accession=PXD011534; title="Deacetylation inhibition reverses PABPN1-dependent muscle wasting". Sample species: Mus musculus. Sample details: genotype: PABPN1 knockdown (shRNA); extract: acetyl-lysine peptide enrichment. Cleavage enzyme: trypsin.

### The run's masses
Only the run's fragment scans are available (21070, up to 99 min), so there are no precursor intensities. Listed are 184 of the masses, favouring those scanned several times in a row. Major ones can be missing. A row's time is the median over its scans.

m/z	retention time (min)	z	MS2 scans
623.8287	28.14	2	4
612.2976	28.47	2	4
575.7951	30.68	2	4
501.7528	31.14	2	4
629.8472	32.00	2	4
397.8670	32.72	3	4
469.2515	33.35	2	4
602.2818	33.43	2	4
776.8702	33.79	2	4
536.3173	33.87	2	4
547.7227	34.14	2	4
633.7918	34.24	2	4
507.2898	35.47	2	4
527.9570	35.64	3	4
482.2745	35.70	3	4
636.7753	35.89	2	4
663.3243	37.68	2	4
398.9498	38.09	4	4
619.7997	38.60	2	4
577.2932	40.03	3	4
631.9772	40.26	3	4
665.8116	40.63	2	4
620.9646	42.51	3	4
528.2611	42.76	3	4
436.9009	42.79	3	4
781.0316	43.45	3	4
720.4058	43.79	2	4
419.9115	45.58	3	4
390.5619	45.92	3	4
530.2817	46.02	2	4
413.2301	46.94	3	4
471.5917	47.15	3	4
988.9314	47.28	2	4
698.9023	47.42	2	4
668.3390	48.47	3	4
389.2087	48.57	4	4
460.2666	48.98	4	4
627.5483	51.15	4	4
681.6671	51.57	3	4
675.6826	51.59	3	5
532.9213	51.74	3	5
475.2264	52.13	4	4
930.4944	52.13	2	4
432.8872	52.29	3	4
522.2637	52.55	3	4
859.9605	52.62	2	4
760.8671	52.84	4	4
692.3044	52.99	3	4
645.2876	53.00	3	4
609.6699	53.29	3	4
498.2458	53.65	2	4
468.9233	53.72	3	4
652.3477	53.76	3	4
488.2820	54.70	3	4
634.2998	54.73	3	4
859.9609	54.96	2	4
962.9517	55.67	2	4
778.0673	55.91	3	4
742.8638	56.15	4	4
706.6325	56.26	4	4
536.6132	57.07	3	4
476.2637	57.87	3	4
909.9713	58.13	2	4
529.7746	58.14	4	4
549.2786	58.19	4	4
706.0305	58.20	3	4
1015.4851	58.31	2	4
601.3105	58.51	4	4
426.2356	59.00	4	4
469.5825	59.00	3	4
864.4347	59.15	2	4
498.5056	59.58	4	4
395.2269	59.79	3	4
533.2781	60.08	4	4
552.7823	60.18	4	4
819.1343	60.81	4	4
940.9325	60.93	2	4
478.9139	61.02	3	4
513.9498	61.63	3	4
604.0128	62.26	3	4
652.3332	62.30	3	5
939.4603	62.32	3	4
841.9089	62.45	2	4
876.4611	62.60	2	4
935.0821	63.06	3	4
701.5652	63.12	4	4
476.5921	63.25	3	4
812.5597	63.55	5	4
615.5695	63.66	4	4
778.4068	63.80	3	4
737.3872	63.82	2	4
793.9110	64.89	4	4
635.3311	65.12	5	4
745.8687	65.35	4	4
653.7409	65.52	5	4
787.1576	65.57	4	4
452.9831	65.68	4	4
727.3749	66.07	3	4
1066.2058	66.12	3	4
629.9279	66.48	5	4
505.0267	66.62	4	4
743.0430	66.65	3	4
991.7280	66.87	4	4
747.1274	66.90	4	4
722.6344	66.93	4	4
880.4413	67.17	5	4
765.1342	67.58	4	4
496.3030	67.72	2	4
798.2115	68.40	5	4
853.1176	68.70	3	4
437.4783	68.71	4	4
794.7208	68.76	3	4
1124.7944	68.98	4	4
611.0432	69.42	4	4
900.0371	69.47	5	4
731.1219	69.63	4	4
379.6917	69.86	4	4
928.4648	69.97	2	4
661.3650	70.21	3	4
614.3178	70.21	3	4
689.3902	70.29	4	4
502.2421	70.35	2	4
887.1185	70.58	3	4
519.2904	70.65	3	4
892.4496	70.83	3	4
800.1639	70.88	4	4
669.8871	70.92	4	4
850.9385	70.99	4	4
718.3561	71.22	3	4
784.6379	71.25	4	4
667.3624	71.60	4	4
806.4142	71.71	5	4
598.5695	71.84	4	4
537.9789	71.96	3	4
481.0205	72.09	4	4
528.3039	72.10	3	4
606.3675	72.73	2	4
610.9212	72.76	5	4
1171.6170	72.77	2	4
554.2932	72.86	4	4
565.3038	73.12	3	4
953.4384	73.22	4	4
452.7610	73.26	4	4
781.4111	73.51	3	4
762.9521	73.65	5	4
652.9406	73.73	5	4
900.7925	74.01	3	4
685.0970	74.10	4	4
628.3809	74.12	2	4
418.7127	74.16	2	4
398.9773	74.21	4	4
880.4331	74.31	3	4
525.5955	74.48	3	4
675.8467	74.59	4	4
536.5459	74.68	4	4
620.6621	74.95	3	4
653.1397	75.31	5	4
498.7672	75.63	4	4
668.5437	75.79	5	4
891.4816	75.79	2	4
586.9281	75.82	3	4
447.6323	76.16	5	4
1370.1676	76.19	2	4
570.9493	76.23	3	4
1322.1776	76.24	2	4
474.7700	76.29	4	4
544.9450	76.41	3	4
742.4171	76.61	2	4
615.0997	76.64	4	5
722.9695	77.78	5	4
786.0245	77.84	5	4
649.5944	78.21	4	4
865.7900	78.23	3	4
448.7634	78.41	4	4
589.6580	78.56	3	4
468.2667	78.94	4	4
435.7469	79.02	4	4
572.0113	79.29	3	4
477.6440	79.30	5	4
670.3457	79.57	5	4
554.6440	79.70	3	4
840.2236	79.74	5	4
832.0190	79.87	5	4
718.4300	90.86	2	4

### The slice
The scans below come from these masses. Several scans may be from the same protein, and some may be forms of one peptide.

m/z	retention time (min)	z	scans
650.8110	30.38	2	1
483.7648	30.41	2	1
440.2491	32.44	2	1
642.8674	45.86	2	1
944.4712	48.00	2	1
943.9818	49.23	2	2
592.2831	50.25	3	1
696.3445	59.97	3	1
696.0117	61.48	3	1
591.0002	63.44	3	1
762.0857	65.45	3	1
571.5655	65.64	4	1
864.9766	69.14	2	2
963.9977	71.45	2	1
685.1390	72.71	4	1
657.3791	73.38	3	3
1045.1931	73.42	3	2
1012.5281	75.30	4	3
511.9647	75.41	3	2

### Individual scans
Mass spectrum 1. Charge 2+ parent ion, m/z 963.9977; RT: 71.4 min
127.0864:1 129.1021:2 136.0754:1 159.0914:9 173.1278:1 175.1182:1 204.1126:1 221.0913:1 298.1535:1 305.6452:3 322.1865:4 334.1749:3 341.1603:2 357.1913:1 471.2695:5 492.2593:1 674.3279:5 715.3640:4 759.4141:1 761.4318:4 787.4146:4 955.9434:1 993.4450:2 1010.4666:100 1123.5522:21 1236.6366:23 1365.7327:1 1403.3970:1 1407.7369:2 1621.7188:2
Peptide: YGIWK(ac)LIPNGQYEFR as its M+1 isotope (99%)
Source protein: Titin (Ttn, A2ASS6)
Fragment annotation:
175.1182	y1
322.1865	y2
1010.4666	y8
1123.5522	y9
1236.6366	y10
221.0913	b2
334.1749	b3
993.4450	y8-NH3
357.1913	internal WK(ac)
136.0754	immonium Y
159.0914	immonium W

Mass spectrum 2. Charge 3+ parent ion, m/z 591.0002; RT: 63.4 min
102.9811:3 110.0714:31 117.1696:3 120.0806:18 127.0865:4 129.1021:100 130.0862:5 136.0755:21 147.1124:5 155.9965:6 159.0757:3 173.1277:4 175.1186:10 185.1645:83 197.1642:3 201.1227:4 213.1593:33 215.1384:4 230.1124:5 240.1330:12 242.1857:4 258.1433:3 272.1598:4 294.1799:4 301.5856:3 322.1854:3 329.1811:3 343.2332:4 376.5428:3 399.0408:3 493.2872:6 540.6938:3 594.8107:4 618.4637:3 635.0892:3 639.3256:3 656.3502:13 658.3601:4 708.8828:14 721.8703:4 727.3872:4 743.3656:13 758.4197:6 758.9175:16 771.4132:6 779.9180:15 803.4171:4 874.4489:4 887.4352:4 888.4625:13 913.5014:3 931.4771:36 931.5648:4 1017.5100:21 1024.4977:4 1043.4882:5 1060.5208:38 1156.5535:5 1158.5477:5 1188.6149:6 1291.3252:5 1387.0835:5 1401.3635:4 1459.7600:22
Peptide: LVVTGLKEGAFYK(carb)FR (90%)
Source protein: Titin (Ttn, A2ASS6)
Fragment annotation:
175.1186	y1
322.1854	y2
493.2872	y3
656.3502	y4
803.4171	y5
874.4489	y6
931.4771	y7
1060.5208	y8
1188.6149	y9
594.8107	y9(2+)
1459.7600	y12
779.9180	y13(2+)
213.1593	b2
639.3256	y4-NH3
1043.4882	y8-NH3
721.8703	y12-NH3(2+)
771.4132	y13-NH3(2+)
185.1645	a2
159.0757	internal TG
173.1277	internal VT-CO
201.1227	internal VT
240.1330	internal KE-H2O
242.1857	internal LK
258.1433	internal KE
272.1598	internal TGL
120.0806	immonium F
136.0755	immonium Y

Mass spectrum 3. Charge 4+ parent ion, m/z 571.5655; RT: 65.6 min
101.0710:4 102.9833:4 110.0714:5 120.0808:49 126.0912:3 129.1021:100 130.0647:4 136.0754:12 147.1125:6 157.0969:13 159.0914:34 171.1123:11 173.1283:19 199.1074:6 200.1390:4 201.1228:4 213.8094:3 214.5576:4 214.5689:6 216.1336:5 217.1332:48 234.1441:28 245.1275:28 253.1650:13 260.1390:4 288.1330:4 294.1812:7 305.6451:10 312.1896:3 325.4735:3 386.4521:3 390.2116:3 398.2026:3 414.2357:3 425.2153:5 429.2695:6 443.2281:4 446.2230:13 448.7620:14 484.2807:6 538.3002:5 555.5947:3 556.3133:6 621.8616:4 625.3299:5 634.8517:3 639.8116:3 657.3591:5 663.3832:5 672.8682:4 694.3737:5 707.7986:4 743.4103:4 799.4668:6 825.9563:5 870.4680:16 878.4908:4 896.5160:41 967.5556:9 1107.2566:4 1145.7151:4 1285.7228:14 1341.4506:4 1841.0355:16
Peptide: (ac)-GVPFPTLTWFKAPPKKPDSK (90%)
Source protein: Titin (Ttn, A2ASS6)
Fragment annotation:
147.1125	y1
234.1441	y2
446.2230	y4
799.4668	y7
896.5160	y8
448.7620	y8(2+)
967.5556	y9
484.2807	y9(2+)
621.8616	y11(2+)
1841.0355	y16
199.1074	b2
443.2281	b4
694.3737	b12(2+)
129.1021	y1-H2O
216.1336	y2-H2O
556.3133	y5-H2O
425.2153	b4-H2O
171.1123	a2
294.1812	internal PTL-H2O
312.1896	internal PTL
657.3591	internal PFPTLT
663.3832	internal PPKKPD
120.0808	immonium F
159.0914	immonium W

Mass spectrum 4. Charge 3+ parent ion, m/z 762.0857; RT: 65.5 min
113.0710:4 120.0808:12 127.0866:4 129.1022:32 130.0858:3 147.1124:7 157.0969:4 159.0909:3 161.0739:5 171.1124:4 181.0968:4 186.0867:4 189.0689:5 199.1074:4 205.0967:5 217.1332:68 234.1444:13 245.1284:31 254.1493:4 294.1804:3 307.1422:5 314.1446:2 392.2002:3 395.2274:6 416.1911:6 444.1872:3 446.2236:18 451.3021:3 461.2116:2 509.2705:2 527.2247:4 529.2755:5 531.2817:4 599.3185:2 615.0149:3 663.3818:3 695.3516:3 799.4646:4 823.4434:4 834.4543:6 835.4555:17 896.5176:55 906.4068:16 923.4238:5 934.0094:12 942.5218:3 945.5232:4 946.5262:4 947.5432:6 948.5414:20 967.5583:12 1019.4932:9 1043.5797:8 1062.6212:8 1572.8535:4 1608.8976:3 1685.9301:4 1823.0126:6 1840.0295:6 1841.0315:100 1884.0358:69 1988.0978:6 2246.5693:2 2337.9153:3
Relative to scan 3, this peptide measures about 1.00 Da heavier. The peaks in common include scan 3's y1, y2, y4, y7, y8 and y9.
Peptide: GVPFPTLTWFK(carb)APPKKPDSK (80%)
Source protein: Titin (Ttn, A2ASS6), if the peptide is right
Fragment annotation:
147.1124	y1
234.1444	y2
446.2236	y4
799.4646	y7
896.5176	y8
967.5583	y9
1572.8535	y13
1685.9301	y14
1884.0358	y16
942.5218	y16(2+)
157.0969	b2
254.1493	b3
599.3185	b6
130.0858	y1-NH3
934.0094	y16-NH3(2+)
129.1022	a2
451.3021	internal PPKK
663.3818	internal PPKKPD
120.0808	immonium F
159.0909	immonium W

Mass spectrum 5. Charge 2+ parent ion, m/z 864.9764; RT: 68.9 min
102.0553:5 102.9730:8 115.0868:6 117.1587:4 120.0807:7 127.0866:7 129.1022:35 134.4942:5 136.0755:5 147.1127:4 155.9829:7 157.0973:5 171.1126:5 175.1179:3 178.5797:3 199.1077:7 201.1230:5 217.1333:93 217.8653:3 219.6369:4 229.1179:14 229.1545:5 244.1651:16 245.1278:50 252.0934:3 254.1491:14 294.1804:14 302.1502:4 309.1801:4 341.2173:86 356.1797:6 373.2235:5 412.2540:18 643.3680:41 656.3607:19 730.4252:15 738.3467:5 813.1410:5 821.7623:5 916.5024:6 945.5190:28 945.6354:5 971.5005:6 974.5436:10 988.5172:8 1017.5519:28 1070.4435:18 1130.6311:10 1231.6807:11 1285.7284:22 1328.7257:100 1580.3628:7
Peptide: GVPFPTLTWFK(carb)APPK (90%)
Source protein: Titin (Ttn, A2ASS6)
Fragment annotation:
147.1127	y1
244.1651	y2
341.2173	y3
412.2540	y4
730.4252	y6
916.5024	y7
1017.5519	y8
1130.6311	y9
1231.6807	y10
1328.7257	y11
157.0973	b2
254.1491	b3
656.3607	y11-NH3(2+)
129.1022	a2
171.1126	internal PT-CO
199.1077	internal PT
217.1333	internal PF-CO
245.1278	internal PF
120.0807	immonium F

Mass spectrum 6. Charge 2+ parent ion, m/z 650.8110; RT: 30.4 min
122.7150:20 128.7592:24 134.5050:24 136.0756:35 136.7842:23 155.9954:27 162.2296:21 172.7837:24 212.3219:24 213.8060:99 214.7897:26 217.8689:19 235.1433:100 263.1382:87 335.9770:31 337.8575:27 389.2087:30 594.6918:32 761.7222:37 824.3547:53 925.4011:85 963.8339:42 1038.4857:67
Peptide: YVITATNSC(cam)GSK (90%)
Source protein: Titin (Ttn, A2ASS6)
Fragment annotation:
824.3547	y8
925.4011	y9
1038.4857	y10
263.1382	b2
235.1433	a2
136.0756	immonium Y

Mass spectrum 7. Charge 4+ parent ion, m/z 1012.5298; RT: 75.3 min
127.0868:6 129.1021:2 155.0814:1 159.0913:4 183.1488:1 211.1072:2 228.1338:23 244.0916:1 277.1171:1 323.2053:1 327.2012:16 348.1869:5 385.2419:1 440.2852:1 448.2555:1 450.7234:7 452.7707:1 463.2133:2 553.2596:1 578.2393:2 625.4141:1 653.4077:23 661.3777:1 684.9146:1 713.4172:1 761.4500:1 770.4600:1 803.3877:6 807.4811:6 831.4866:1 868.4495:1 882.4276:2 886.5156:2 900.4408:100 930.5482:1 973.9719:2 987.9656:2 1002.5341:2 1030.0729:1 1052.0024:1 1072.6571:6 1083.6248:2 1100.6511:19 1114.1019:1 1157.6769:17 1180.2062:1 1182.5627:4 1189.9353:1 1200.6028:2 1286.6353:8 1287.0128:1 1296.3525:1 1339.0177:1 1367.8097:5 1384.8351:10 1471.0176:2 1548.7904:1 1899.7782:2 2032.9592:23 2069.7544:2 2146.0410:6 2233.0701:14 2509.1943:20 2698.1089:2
Peptide: LNVLGRPGPPVGPIK(ac)FESISADQMTLSWLPPKDDGGSK as its M+1 isotope (98%)
Source protein: Titin (Ttn, A2ASS6)
Fragment annotation:
348.1869	y4
463.2133	y5
578.2393	y6
803.3877	y8
900.4408	y9
450.7234	y9(2+)
1286.6353	y12
2032.9592	y19
2146.0410	y20
2233.0701	y21
2509.1943	y23
228.1338	b2
327.2012	b3
440.2852	b4
653.4077	b6
807.4811	b8
452.7707	b9(2+)
1100.6511	b11
1157.6769	b12
1367.8097	b14
129.1021	y1-H2O
882.4276	y9-H2O
211.1072	b2-NH3
886.5156	b9-H2O
1083.6248	b11-NH3
625.4141	a6
1072.6571	a11
127.0868	internal PG-CO
155.0814	internal PG
244.0916	internal DQ
277.1171	internal FE
323.2053	internal PPK
448.2555	internal PGPPV
553.2596	internal PPKDD
159.0913	immonium W

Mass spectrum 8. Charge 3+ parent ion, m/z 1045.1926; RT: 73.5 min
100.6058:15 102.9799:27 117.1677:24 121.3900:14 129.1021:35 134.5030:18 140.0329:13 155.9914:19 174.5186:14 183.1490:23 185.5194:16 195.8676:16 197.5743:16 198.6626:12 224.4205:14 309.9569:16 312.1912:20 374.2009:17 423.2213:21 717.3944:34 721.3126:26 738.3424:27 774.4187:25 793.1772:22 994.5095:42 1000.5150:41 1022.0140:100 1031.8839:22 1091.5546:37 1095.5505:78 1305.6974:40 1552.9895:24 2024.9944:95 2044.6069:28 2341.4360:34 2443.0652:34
Peptide: TKGSMLVSWTPPLDNGGSPITGYWLEK(carb)R (40%)
Source protein: Titin (Ttn, A2ASS6), if the peptide is right
Fragment annotation:
774.4187	y5
994.5095	y7
1095.5505	y8
1305.6974	y10
1022.0140	y18(2+)
374.2009	b4
717.3944	b7
1091.5546	b10
2024.9944	y18-H2O
312.1912	internal PIT
423.2213	internal PPLD

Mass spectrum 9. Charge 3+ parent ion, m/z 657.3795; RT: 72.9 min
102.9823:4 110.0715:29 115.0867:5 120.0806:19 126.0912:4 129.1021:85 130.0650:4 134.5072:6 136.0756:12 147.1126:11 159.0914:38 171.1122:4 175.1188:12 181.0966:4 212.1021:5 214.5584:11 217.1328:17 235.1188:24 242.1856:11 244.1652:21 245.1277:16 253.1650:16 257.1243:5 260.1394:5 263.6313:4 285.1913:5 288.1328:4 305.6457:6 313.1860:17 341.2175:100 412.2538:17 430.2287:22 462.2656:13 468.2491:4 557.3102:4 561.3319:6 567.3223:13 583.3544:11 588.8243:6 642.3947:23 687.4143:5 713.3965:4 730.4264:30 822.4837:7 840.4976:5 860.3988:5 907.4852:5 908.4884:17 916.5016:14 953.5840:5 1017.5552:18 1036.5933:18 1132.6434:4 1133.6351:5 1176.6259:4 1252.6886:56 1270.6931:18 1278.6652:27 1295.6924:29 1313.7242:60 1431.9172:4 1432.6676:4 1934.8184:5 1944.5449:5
Relative to scan 5, this peptide measures about 241.18 Da heavier. The peaks in common include that scan's y1, y2, y3, y4, y6, y7 and y8.
Peptide: IKGVPFPTLTWFK(carb)APPK (90%)
Source protein: Titin (Ttn, A2ASS6)
Fragment annotation:
147.1126	y1
244.1652	y2
341.2175	y3
171.1122	y3(2+)
412.2538	y4
583.3544	y5
730.4264	y6
916.5016	y7
1017.5552	y8
242.1856	b2
642.3947	b6
840.4976	b8
953.5840	b9
129.1021	y1-H2O
713.3965	y6-NH3
557.3102	y9-NH3(2+)
313.1860	b6-NH3(2+)
822.4837	b8-H2O
285.1913	internal KGV
120.0806	immonium F
159.0914	immonium W

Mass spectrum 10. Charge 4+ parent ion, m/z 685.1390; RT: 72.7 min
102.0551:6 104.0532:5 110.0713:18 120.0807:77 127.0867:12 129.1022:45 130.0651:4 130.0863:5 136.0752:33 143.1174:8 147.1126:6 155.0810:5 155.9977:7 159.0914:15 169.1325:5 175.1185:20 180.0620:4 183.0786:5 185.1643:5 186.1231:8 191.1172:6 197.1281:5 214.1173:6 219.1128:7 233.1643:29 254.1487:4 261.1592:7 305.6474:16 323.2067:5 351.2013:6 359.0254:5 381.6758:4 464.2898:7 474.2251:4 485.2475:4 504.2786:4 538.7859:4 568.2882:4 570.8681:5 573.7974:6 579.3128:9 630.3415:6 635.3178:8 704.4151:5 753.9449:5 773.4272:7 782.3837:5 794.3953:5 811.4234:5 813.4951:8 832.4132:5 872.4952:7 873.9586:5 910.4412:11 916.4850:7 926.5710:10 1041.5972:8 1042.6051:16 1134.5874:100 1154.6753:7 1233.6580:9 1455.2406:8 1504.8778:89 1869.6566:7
Peptide: FAAVRVEVFDVPGPVLDLKPVVTNR (90%)
Source protein: Titin (Ttn, A2ASS6)
Fragment annotation:
175.1185	y1
813.4951	y7
926.5710	y8
1041.5972	y9
1154.6753	y10
704.4151	y13(2+)
1504.8778	y14
219.1128	b2
773.4272	b7
872.4952	b8
1134.5874	b10
1233.6580	b11
191.1172	a2
127.0867	internal PG-CO
155.0810	internal PG
169.1325	internal VP-CO
197.1281	internal VP
254.1487	internal VPG
351.2013	internal VPGP
579.3128	internal PGPVLD
102.0551	immonium E
120.0807	immonium F

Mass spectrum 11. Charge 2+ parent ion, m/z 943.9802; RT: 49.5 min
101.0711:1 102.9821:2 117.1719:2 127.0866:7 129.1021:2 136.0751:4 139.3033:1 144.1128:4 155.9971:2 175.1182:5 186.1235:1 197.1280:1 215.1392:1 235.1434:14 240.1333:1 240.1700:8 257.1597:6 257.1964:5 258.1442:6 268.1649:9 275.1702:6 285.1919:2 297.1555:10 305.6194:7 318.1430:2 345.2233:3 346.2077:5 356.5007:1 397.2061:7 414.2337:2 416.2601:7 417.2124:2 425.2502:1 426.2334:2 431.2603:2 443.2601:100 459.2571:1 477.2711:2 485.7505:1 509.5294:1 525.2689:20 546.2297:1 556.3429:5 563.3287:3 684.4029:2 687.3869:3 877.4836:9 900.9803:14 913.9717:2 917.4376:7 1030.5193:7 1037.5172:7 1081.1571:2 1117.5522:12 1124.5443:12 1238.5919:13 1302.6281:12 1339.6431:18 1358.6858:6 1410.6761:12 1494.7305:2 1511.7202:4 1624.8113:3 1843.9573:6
Compared with scan 6, the neutral mass is about 586.34 Da heavier. Moved by the same mass: scan 6's y8 to 1410.6761 (y13 here), y9 to 1511.7202 (y14 here), y10 to 1624.8113 (y15 here).
Peptide: YVITATNSC(cam)GSK(ac)FAAVR (90%)
Source protein: Titin (Ttn, A2ASS6)
Fragment annotation:
175.1182	y1
345.2233	y3
416.2601	y4
563.3287	y5
877.4836	y8
1037.5172	y9
1124.5443	y10
1238.5919	y11
1339.6431	y12
1410.6761	y13
1511.7202	y14
1624.8113	y15
477.2711	b4
257.1597	y2-NH3
459.2571	b4-H2O
235.1434	a2
136.0751	immonium Y

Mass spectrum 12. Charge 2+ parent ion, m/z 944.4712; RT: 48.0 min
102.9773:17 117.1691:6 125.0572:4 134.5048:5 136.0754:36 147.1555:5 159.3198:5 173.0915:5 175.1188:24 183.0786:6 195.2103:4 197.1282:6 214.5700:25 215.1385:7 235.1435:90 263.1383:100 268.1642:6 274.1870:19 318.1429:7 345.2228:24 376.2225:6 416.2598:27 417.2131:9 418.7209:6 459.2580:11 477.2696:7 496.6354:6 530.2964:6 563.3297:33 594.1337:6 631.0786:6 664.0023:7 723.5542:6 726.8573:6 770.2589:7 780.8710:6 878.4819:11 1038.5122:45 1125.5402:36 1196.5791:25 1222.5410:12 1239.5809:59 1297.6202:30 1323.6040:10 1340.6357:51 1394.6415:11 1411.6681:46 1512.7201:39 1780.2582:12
Against scan 11, the neutral mass is about 0.98 Da heavier. The peaks in common include scan 11's b4, y1, y3, y4 and y5. Moved by the same mass: that scan's y8 to 878.4819, y9 to 1038.5122, y10 to 1125.5402, y11 to 1239.5809, y12 to 1340.6357.
Peptide: YVITATNSC(cam)GSK(carb)FAAVR (90%)
Source protein: Titin (Ttn, A2ASS6)
Fragment annotation:
175.1188	y1
274.1870	y2
345.2228	y3
416.2598	y4
563.3297	y5
878.4819	y8
1038.5122	y9
1125.5402	y10
1239.5809	y11
1340.6357	y12
1411.6681	y13
1512.7201	y14
263.1383	b2
376.2225	b3
477.2696	b4
1323.6040	y12-NH3
1394.6415	y13-NH3
459.2580	b4-H2O
530.2964	b5-H2O
235.1435	a2
173.0915	internal TA
197.1282	internal IT-H2O
215.1385	internal IT
136.0754	immonium Y

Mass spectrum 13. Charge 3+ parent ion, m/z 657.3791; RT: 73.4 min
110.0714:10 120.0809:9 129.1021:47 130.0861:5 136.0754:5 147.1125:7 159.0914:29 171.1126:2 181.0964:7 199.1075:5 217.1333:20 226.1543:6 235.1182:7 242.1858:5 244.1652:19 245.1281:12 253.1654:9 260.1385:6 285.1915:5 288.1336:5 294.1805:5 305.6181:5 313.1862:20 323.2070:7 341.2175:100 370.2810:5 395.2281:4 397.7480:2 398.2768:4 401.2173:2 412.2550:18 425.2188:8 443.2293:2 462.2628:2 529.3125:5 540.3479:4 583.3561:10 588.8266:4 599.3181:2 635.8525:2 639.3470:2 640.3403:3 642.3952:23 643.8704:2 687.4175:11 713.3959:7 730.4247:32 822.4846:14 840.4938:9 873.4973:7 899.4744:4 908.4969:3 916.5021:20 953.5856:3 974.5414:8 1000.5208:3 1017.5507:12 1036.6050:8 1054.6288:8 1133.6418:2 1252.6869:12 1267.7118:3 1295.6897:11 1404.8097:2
The same precursor as scan 9 and at about the same time. Recurring here: scan 9's y2, y3, y3(2+), y4, y5, y6, y7 and y8.
Peptide: IKGVPFPTLTWFK(carb)APPK (90%)
Source protein: Titin (Ttn, A2ASS6)
Fragment annotation:
147.1125	y1
244.1652	y2
341.2175	y3
171.1126	y3(2+)
412.2550	y4
583.3561	y5
730.4247	y6
916.5021	y7
1017.5507	y8
242.1858	b2
398.2768	b4
642.3952	b6
840.4938	b8
953.5856	b9
1054.6288	b10
129.1021	y1-H2O
130.0861	y1-NH3
226.1543	y2-H2O
323.2070	y3-H2O
395.2281	y4-NH3
713.3959	y6-NH3
899.4744	y7-NH3
1000.5208	y8-NH3
313.1862	b6-NH3(2+)
822.4846	b8-H2O
370.2810	a4
181.0964	internal PT-H2O
199.1075	internal PT
217.1333	internal PF-CO
245.1281	internal PF
260.1385	internal TW-CO
285.1915	internal KGV
288.1336	internal TW
401.2173	internal LTW
443.2293	internal PFPT
599.3181	internal PTLTW
120.0809	immonium F
159.0914	immonium W

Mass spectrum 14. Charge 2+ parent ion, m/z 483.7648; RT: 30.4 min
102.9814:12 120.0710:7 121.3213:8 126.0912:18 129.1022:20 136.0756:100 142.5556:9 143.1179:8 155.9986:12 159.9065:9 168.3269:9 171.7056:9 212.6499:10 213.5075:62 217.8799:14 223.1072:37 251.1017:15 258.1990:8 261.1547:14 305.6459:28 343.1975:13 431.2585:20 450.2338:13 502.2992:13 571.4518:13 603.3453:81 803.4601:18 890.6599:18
Peptide: YSITAK(ac)NK (99%)
Source protein: Titin (Ttn, A2ASS6)
Fragment annotation:
261.1547	y2
431.2585	y3
502.2992	y4
603.3453	y5
803.4601	y7
251.1017	b2
129.1022	y1-H2O
223.1072	a2
343.1975	internal TAK(ac)
126.0912	immonium K(ac)-NH3
136.0756	immonium Y
143.1179	immonium K(ac)

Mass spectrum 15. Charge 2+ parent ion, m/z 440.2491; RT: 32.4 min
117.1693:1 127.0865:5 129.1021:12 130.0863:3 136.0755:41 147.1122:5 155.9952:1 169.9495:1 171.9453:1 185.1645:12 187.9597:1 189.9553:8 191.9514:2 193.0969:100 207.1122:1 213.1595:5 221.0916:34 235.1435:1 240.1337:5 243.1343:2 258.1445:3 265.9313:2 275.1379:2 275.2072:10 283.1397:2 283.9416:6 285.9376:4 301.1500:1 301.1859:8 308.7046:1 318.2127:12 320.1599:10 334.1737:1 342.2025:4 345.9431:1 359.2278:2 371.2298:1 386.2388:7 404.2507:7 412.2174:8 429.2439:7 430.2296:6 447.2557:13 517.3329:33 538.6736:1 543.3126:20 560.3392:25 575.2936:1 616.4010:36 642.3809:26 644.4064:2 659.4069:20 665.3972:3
Peptide: GYVIEK(carb)K (90%)
Source protein: Titin (Ttn, A2ASS6)
Fragment annotation:
147.1122	y1
318.2127	y2
447.2557	y3
560.3392	y4
659.4069	y5
221.0916	b2
320.1599	b3
129.1021	y1-H2O
130.0863	y1-NH3
301.1859	y2-NH3
429.2439	y3-H2O
430.2296	y3-NH3
543.3126	y4-NH3
642.3809	y5-NH3
193.0969	a2
185.1645	internal VI-CO
213.1595	internal VI
243.1343	internal IE
283.1397	internal EK(carb)-H2O
301.1500	internal EK(carb)
342.2025	internal VIE
136.0755	immonium Y

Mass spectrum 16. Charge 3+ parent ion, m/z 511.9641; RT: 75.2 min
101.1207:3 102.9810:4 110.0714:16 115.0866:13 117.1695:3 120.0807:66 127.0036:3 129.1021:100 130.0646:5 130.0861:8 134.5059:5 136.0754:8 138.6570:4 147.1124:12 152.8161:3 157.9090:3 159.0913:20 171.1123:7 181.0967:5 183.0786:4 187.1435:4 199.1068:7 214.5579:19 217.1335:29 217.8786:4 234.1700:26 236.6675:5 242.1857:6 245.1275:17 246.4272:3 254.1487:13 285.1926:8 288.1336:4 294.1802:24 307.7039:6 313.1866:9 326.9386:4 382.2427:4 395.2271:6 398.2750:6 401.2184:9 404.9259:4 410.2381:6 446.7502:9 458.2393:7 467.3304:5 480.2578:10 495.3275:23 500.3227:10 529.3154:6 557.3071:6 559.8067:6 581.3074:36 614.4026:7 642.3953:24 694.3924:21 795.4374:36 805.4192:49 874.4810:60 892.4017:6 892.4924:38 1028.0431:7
Relative to scan 13, this peptide measures about 436.25 Da lighter. Shared peaks include that scan's b2, b4, b6 and y1. Shifted by that mass: that scan's y6 to 294.1802 (y2 here), y7 to 480.2578 (y3 here), y8 to 581.3074 (y4 here).
Peptide: IKGVPFPTLTWFK (99%)
Source protein: Titin (Ttn, A2ASS6)
Fragment annotation:
147.1124	y1
294.1802	y2
480.2578	y3
581.3074	y4
694.3924	y5
795.4374	y6
892.4924	y7
446.7502	y7(2+)
242.1857	b2
398.2750	b4
495.3275	b5
642.3953	b6
129.1021	y1-H2O
130.0861	y1-NH3
874.4810	y7-H2O
559.8067	y9-H2O(2+)
313.1866	b6-NH3(2+)
467.3304	a5
614.4026	a6
171.1123	internal PT-CO
181.0967	internal PT-H2O
199.1068	internal PT
217.1335	internal PF-CO
245.1275	internal PF
254.1487	internal GVP
285.1926	internal KGV
288.1336	internal TW
382.2427	internal KGVP
401.2184	internal LTW
120.0807	immonium F
159.0913	immonium W

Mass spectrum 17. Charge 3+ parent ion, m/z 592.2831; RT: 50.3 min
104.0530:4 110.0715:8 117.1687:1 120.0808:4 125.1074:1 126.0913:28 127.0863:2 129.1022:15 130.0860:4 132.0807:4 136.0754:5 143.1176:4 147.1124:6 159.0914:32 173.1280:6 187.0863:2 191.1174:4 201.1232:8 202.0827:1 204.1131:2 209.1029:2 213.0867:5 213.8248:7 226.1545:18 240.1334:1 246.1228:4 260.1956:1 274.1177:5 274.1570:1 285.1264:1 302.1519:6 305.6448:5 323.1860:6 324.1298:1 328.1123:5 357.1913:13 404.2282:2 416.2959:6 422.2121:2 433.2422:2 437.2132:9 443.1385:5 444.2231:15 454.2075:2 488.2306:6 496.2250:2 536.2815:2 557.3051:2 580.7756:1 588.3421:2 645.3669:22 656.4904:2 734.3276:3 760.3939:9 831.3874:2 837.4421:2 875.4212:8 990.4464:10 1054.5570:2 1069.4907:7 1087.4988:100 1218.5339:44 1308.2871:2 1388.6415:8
Peptide: LSWK(ac)MPDDDGGDRIK (99%)
Source protein: Titin (Ttn, A2ASS6)
Fragment annotation:
147.1124	y1
260.1956	y2
416.2959	y3
588.3421	y5
645.3669	y6
323.1860	y6(2+)
760.3939	y7
875.4212	y8
990.4464	y9
1087.4988	y10
1218.5339	y11
1388.6415	y12
831.3874	y14(2+)
201.1232	b2
557.3051	b4
129.1022	y1-H2O
130.0860	y1-NH3
1069.4907	y10-H2O
173.1280	a2
213.0867	internal PD
246.1228	internal SW-CO
274.1177	internal SW
274.1570	internal K(ac)M-CO
302.1519	internal K(ac)M
328.1123	internal PDD
357.1913	internal WK(ac)
443.1385	internal PDDD
444.2231	internal SWK(ac)
488.2306	internal WK(ac)M
104.0530	immonium M
126.0913	immonium K(ac)-NH3
143.1176	immonium K(ac)
159.0914	immonium W

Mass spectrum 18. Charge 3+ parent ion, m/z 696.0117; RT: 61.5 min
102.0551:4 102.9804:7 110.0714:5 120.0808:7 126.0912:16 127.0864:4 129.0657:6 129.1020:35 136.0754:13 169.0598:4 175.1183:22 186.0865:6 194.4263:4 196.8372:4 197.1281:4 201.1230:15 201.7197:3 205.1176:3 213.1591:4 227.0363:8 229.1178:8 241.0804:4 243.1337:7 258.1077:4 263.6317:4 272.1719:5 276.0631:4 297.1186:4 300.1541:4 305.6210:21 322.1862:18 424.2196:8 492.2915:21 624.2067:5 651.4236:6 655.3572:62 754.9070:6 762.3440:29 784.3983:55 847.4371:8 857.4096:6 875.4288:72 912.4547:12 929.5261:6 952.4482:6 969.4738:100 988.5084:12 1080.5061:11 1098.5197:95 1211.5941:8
Peptide: SKC(cam)DITGLIEGQEYK(ac)FR (98%)
Source protein: Titin (Ttn, A2ASS6)
Fragment annotation:
175.1183	y1
322.1862	y2
492.2915	y3
655.3572	y4
784.3983	y5
912.4547	y6
969.4738	y7
1098.5197	y8
1211.5941	y9
762.3440	b7
875.4288	b8
988.5084	b9
952.4482	y7-NH3
1080.5061	y8-H2O
857.4096	b8-H2O
847.4371	a8
186.0865	internal GQ
201.1230	internal DI-CO
229.1178	internal DI
243.1337	internal IE
258.1077	internal QE
276.0631	internal C(cam)D
300.1541	internal IEG
102.0551	immonium E
120.0808	immonium F
126.0912	immonium K(ac)-NH3
136.0754	immonium Y

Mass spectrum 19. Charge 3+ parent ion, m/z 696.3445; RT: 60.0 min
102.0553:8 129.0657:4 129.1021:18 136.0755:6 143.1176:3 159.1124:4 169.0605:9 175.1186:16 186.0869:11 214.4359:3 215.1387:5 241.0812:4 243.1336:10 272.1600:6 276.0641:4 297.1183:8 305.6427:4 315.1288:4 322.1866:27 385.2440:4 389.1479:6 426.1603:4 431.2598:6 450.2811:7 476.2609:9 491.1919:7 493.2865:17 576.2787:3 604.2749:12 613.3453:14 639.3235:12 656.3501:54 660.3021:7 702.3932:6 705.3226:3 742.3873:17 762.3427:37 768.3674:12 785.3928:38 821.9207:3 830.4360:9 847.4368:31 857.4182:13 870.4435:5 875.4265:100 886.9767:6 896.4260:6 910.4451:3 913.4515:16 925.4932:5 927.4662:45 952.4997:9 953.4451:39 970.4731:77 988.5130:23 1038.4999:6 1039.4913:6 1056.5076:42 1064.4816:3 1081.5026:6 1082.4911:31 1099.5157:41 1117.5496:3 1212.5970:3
Against scan 18, this peptide measures about 1.00 Da heavier. Shared peaks include that scan's b7, b8, b9, y1 and y2. Shifted by that mass: scan 18's y3 to 493.2865, y4 to 656.3501, y5 to 785.3928, y6 to 913.4515, y7 to 970.4731.
Peptide: SKC(cam)DITGLIEGQEYK(carb)FR (90%)
Source protein: Titin (Ttn, A2ASS6)
Fragment annotation:
175.1186	y1
322.1866	y2
493.2865	y3
656.3501	y4
785.3928	y5
913.4515	y6
970.4731	y7
1099.5157	y8
1212.5970	y9
491.1919	b4
604.2749	b5
705.3226	b6
762.3427	b7
875.4265	b8
988.5130	b9
1117.5496	b10
476.2609	y3-NH3
639.3235	y4-NH3
768.3674	y5-NH3
896.4260	y6-NH3
953.4451	y7-NH3
1081.5026	y8-H2O
1082.4911	y8-NH3
847.4368	y14-H2O(2+)
857.4182	b8-H2O
576.2787	a5
186.0869	internal GQ
215.1387	internal IT
243.1336	internal IE
272.1600	internal ITG
276.0641	internal C(cam)D
297.1183	internal EGQ-H2O
315.1288	internal EGQ
385.2440	internal ITGL
389.1479	internal C(cam)DI
102.0553	immonium E
136.0755	immonium Y

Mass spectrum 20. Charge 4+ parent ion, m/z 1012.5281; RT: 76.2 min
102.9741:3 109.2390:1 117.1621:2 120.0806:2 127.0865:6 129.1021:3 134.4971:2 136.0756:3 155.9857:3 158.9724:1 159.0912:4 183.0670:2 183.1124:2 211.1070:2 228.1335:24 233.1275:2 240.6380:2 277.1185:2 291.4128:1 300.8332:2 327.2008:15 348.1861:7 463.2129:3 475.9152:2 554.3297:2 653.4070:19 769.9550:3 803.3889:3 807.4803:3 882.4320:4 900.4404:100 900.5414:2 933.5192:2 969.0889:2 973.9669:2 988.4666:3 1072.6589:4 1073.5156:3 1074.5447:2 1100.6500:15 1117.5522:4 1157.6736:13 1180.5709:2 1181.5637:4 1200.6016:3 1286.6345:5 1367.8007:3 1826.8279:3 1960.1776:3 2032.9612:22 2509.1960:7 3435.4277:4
Peptide: LNVLGRPGPPVGPIK(ac)FESISADQMTLSWLPPKDDGGSK as its M+1 isotope (90%)
Source protein: Titin (Ttn, A2ASS6)
Fragment annotation:
348.1861	y4
463.2129	y5
803.3889	y8
900.4404	y9
1286.6345	y12
2032.9612	y19
1073.5156	y20(2+)
1181.5637	y22(2+)
2509.1960	y23
228.1335	b2
327.2008	b3
653.4070	b6
807.4803	b8
1100.6500	b11
1157.6736	b12
1367.8007	b14
129.1021	y1-H2O
882.4320	y9-H2O
211.1070	b2-NH3
1072.6589	a11
277.1185	internal FE
120.0806	immonium F
159.0912	immonium W

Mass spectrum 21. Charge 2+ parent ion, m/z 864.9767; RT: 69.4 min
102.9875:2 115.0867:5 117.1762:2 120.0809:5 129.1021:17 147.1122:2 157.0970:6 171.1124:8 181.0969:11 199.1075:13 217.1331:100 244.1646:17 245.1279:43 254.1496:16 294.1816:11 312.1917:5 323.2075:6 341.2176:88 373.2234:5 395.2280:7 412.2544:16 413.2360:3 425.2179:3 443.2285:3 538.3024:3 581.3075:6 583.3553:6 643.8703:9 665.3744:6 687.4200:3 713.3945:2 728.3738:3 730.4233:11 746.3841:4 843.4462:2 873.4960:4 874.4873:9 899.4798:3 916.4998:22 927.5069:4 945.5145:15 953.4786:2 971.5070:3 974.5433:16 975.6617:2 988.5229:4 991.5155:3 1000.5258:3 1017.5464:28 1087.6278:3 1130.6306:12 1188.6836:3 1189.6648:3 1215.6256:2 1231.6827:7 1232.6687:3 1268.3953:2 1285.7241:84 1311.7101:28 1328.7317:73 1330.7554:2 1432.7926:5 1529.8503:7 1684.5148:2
Same precursor as scan 5 and at about the same time. The peaks in common include scan 5's y3, y4, y6, y7, y8, y9, y10 and y11.
Peptide: GVPFPTLTWFK(carb)APPK (90%)
Source protein: Titin (Ttn, A2ASS6)
Fragment annotation:
147.1122	y1
244.1646	y2
341.2176	y3
412.2544	y4
583.3553	y5
730.4233	y6
916.4998	y7
1017.5464	y8
1130.6306	y9
1231.6827	y10
1328.7317	y11
157.0970	b2
254.1496	b3
323.2075	y3-H2O
395.2280	y4-NH3
713.3945	y6-NH3
899.4798	y7-NH3
1000.5258	y8-NH3
1311.7101	y11-NH3
581.3075	b6-H2O
129.1021	a2
171.1124	internal PT-CO
181.0969	internal PT-H2O
199.1075	internal PT
217.1331	internal PF-CO
245.1279	internal PF
294.1816	internal PTL-H2O
312.1917	internal PTL
413.2360	internal PTLT
443.2285	internal PFPT
746.3841	internal PTLTWF
120.0809	immonium F

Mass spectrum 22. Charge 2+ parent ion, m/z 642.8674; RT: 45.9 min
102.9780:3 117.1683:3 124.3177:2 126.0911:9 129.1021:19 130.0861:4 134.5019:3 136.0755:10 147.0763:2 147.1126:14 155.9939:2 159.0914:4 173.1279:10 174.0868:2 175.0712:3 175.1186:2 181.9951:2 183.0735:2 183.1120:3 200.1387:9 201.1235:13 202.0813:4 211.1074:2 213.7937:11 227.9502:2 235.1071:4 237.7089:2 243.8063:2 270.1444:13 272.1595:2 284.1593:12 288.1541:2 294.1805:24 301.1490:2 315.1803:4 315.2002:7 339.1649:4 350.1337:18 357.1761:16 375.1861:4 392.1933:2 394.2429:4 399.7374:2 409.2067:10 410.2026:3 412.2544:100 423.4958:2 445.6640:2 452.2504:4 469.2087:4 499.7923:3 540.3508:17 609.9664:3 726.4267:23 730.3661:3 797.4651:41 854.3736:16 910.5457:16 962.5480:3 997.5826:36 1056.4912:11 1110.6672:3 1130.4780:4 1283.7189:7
Peptide: SSISLAWKPPAK (99%)
Source protein: Titin (Ttn, A2ASS6)
Fragment annotation:
147.1126	y1
315.2002	y3
412.2544	y4
540.3508	y5
726.4267	y6
797.4651	y7
910.5457	y8
997.5826	y9
1110.6672	y10
175.0712	b2
288.1541	b3
375.1861	b4
129.1021	y1-H2O
130.0861	y1-NH3
200.1387	y2-H2O
201.1235	y2-NH3
394.2429	y4-H2O
270.1444	b3-H2O
357.1761	b4-H2O
147.0763	a2
272.1595	internal SLA
315.1803	internal WK
159.0914	immonium W

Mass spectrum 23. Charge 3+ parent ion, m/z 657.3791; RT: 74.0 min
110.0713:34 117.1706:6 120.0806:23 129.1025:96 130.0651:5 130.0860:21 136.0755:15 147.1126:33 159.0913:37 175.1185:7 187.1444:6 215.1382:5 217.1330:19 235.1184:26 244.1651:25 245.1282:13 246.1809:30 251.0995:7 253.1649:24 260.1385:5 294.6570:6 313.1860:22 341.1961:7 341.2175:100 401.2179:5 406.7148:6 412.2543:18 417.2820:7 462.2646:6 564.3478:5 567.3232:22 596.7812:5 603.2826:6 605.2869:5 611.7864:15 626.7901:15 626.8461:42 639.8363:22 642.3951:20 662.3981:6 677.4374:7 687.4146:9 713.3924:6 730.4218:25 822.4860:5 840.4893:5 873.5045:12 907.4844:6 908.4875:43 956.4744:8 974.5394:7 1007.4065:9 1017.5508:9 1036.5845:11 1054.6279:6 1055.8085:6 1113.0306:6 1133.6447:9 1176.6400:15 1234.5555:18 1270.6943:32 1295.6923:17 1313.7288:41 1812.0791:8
Peptide: IKGVPFPTLTWFK(ac)APPK as its M+1 isotope (90%)
Source protein: Titin (Ttn, A2ASS6)
Fragment annotation:
147.1126	y1
244.1651	y2
341.2175	y3
412.2543	y4
642.3951	b6
840.4893	b8
1054.6279	b10
129.1025	y1-H2O
130.0860	y1-NH3
313.1860	b6-NH3(2+)
822.4860	b8-H2O
401.2179	internal LTW
120.0806	immonium F
159.0913	immonium W

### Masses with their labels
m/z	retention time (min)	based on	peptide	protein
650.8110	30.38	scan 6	YVITATNSC(cam)GSK	Ttn
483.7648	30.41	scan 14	YSITAK(ac)NK	Ttn
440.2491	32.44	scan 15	GYVIEK(carb)K	Ttn
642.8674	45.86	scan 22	SSISLAWKPPAK	Ttn
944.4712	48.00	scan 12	YVITATNSC(cam)GSK(carb)FAAVR	Ttn
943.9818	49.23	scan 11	YVITATNSC(cam)GSK(ac)FAAVR	Ttn
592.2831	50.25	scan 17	LSWK(ac)MPDDDGGDRIK	Ttn
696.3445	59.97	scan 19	SKC(cam)DITGLIEGQEYK(carb)FR	Ttn
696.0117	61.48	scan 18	SKC(cam)DITGLIEGQEYK(ac)FR	Ttn
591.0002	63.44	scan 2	LVVTGLKEGAFYK(carb)FR	Ttn
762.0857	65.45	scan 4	GVPFPTLTWFK(carb)APPKKPDSK (uncertain)	Ttn, if the peptide is right
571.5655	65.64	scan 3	(ac)-GVPFPTLTWFKAPPKKPDSK	Ttn
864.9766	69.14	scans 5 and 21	GVPFPTLTWFK(carb)APPK	Ttn
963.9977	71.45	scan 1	YGIWK(ac)LIPNGQYEFR as its M+1 isotope	Ttn
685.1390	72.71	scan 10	FAAVRVEVFDVPGPVLDLKPVVTNR	Ttn
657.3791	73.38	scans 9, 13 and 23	IKGVPFPTLTWFK(carb)APPK	Ttn
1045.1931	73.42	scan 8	TKGSMLVSWTPPLDNGGSPITGYWLEK(carb)R (only a guess)	Ttn, if the peptide is right
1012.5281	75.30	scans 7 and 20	LNVLGRPGPPVGPIK(ac)FESISADQMTLSWLPPKDDGGSK as its M+1 isotope	Ttn
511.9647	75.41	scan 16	IKGVPFPTLTWFK	Ttn

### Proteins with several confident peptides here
- Scans 1, 2, 3, 5, 6, 7, 9, 10, 11, 12, 13, 14, 15, 16, 17, 18, 19, 20, 21, 22 and 23: 15 peptides of Titin (Ttn, A2ASS6). These scans cover residues 16963-16999, 17041-17057, 17347-17361, 17508-17519, 17678-17685, 17719-17740, 17929-17950, 18000-18037 and 18269-18283 of its 35213 residues. Scans 4 and 8 may belong here too.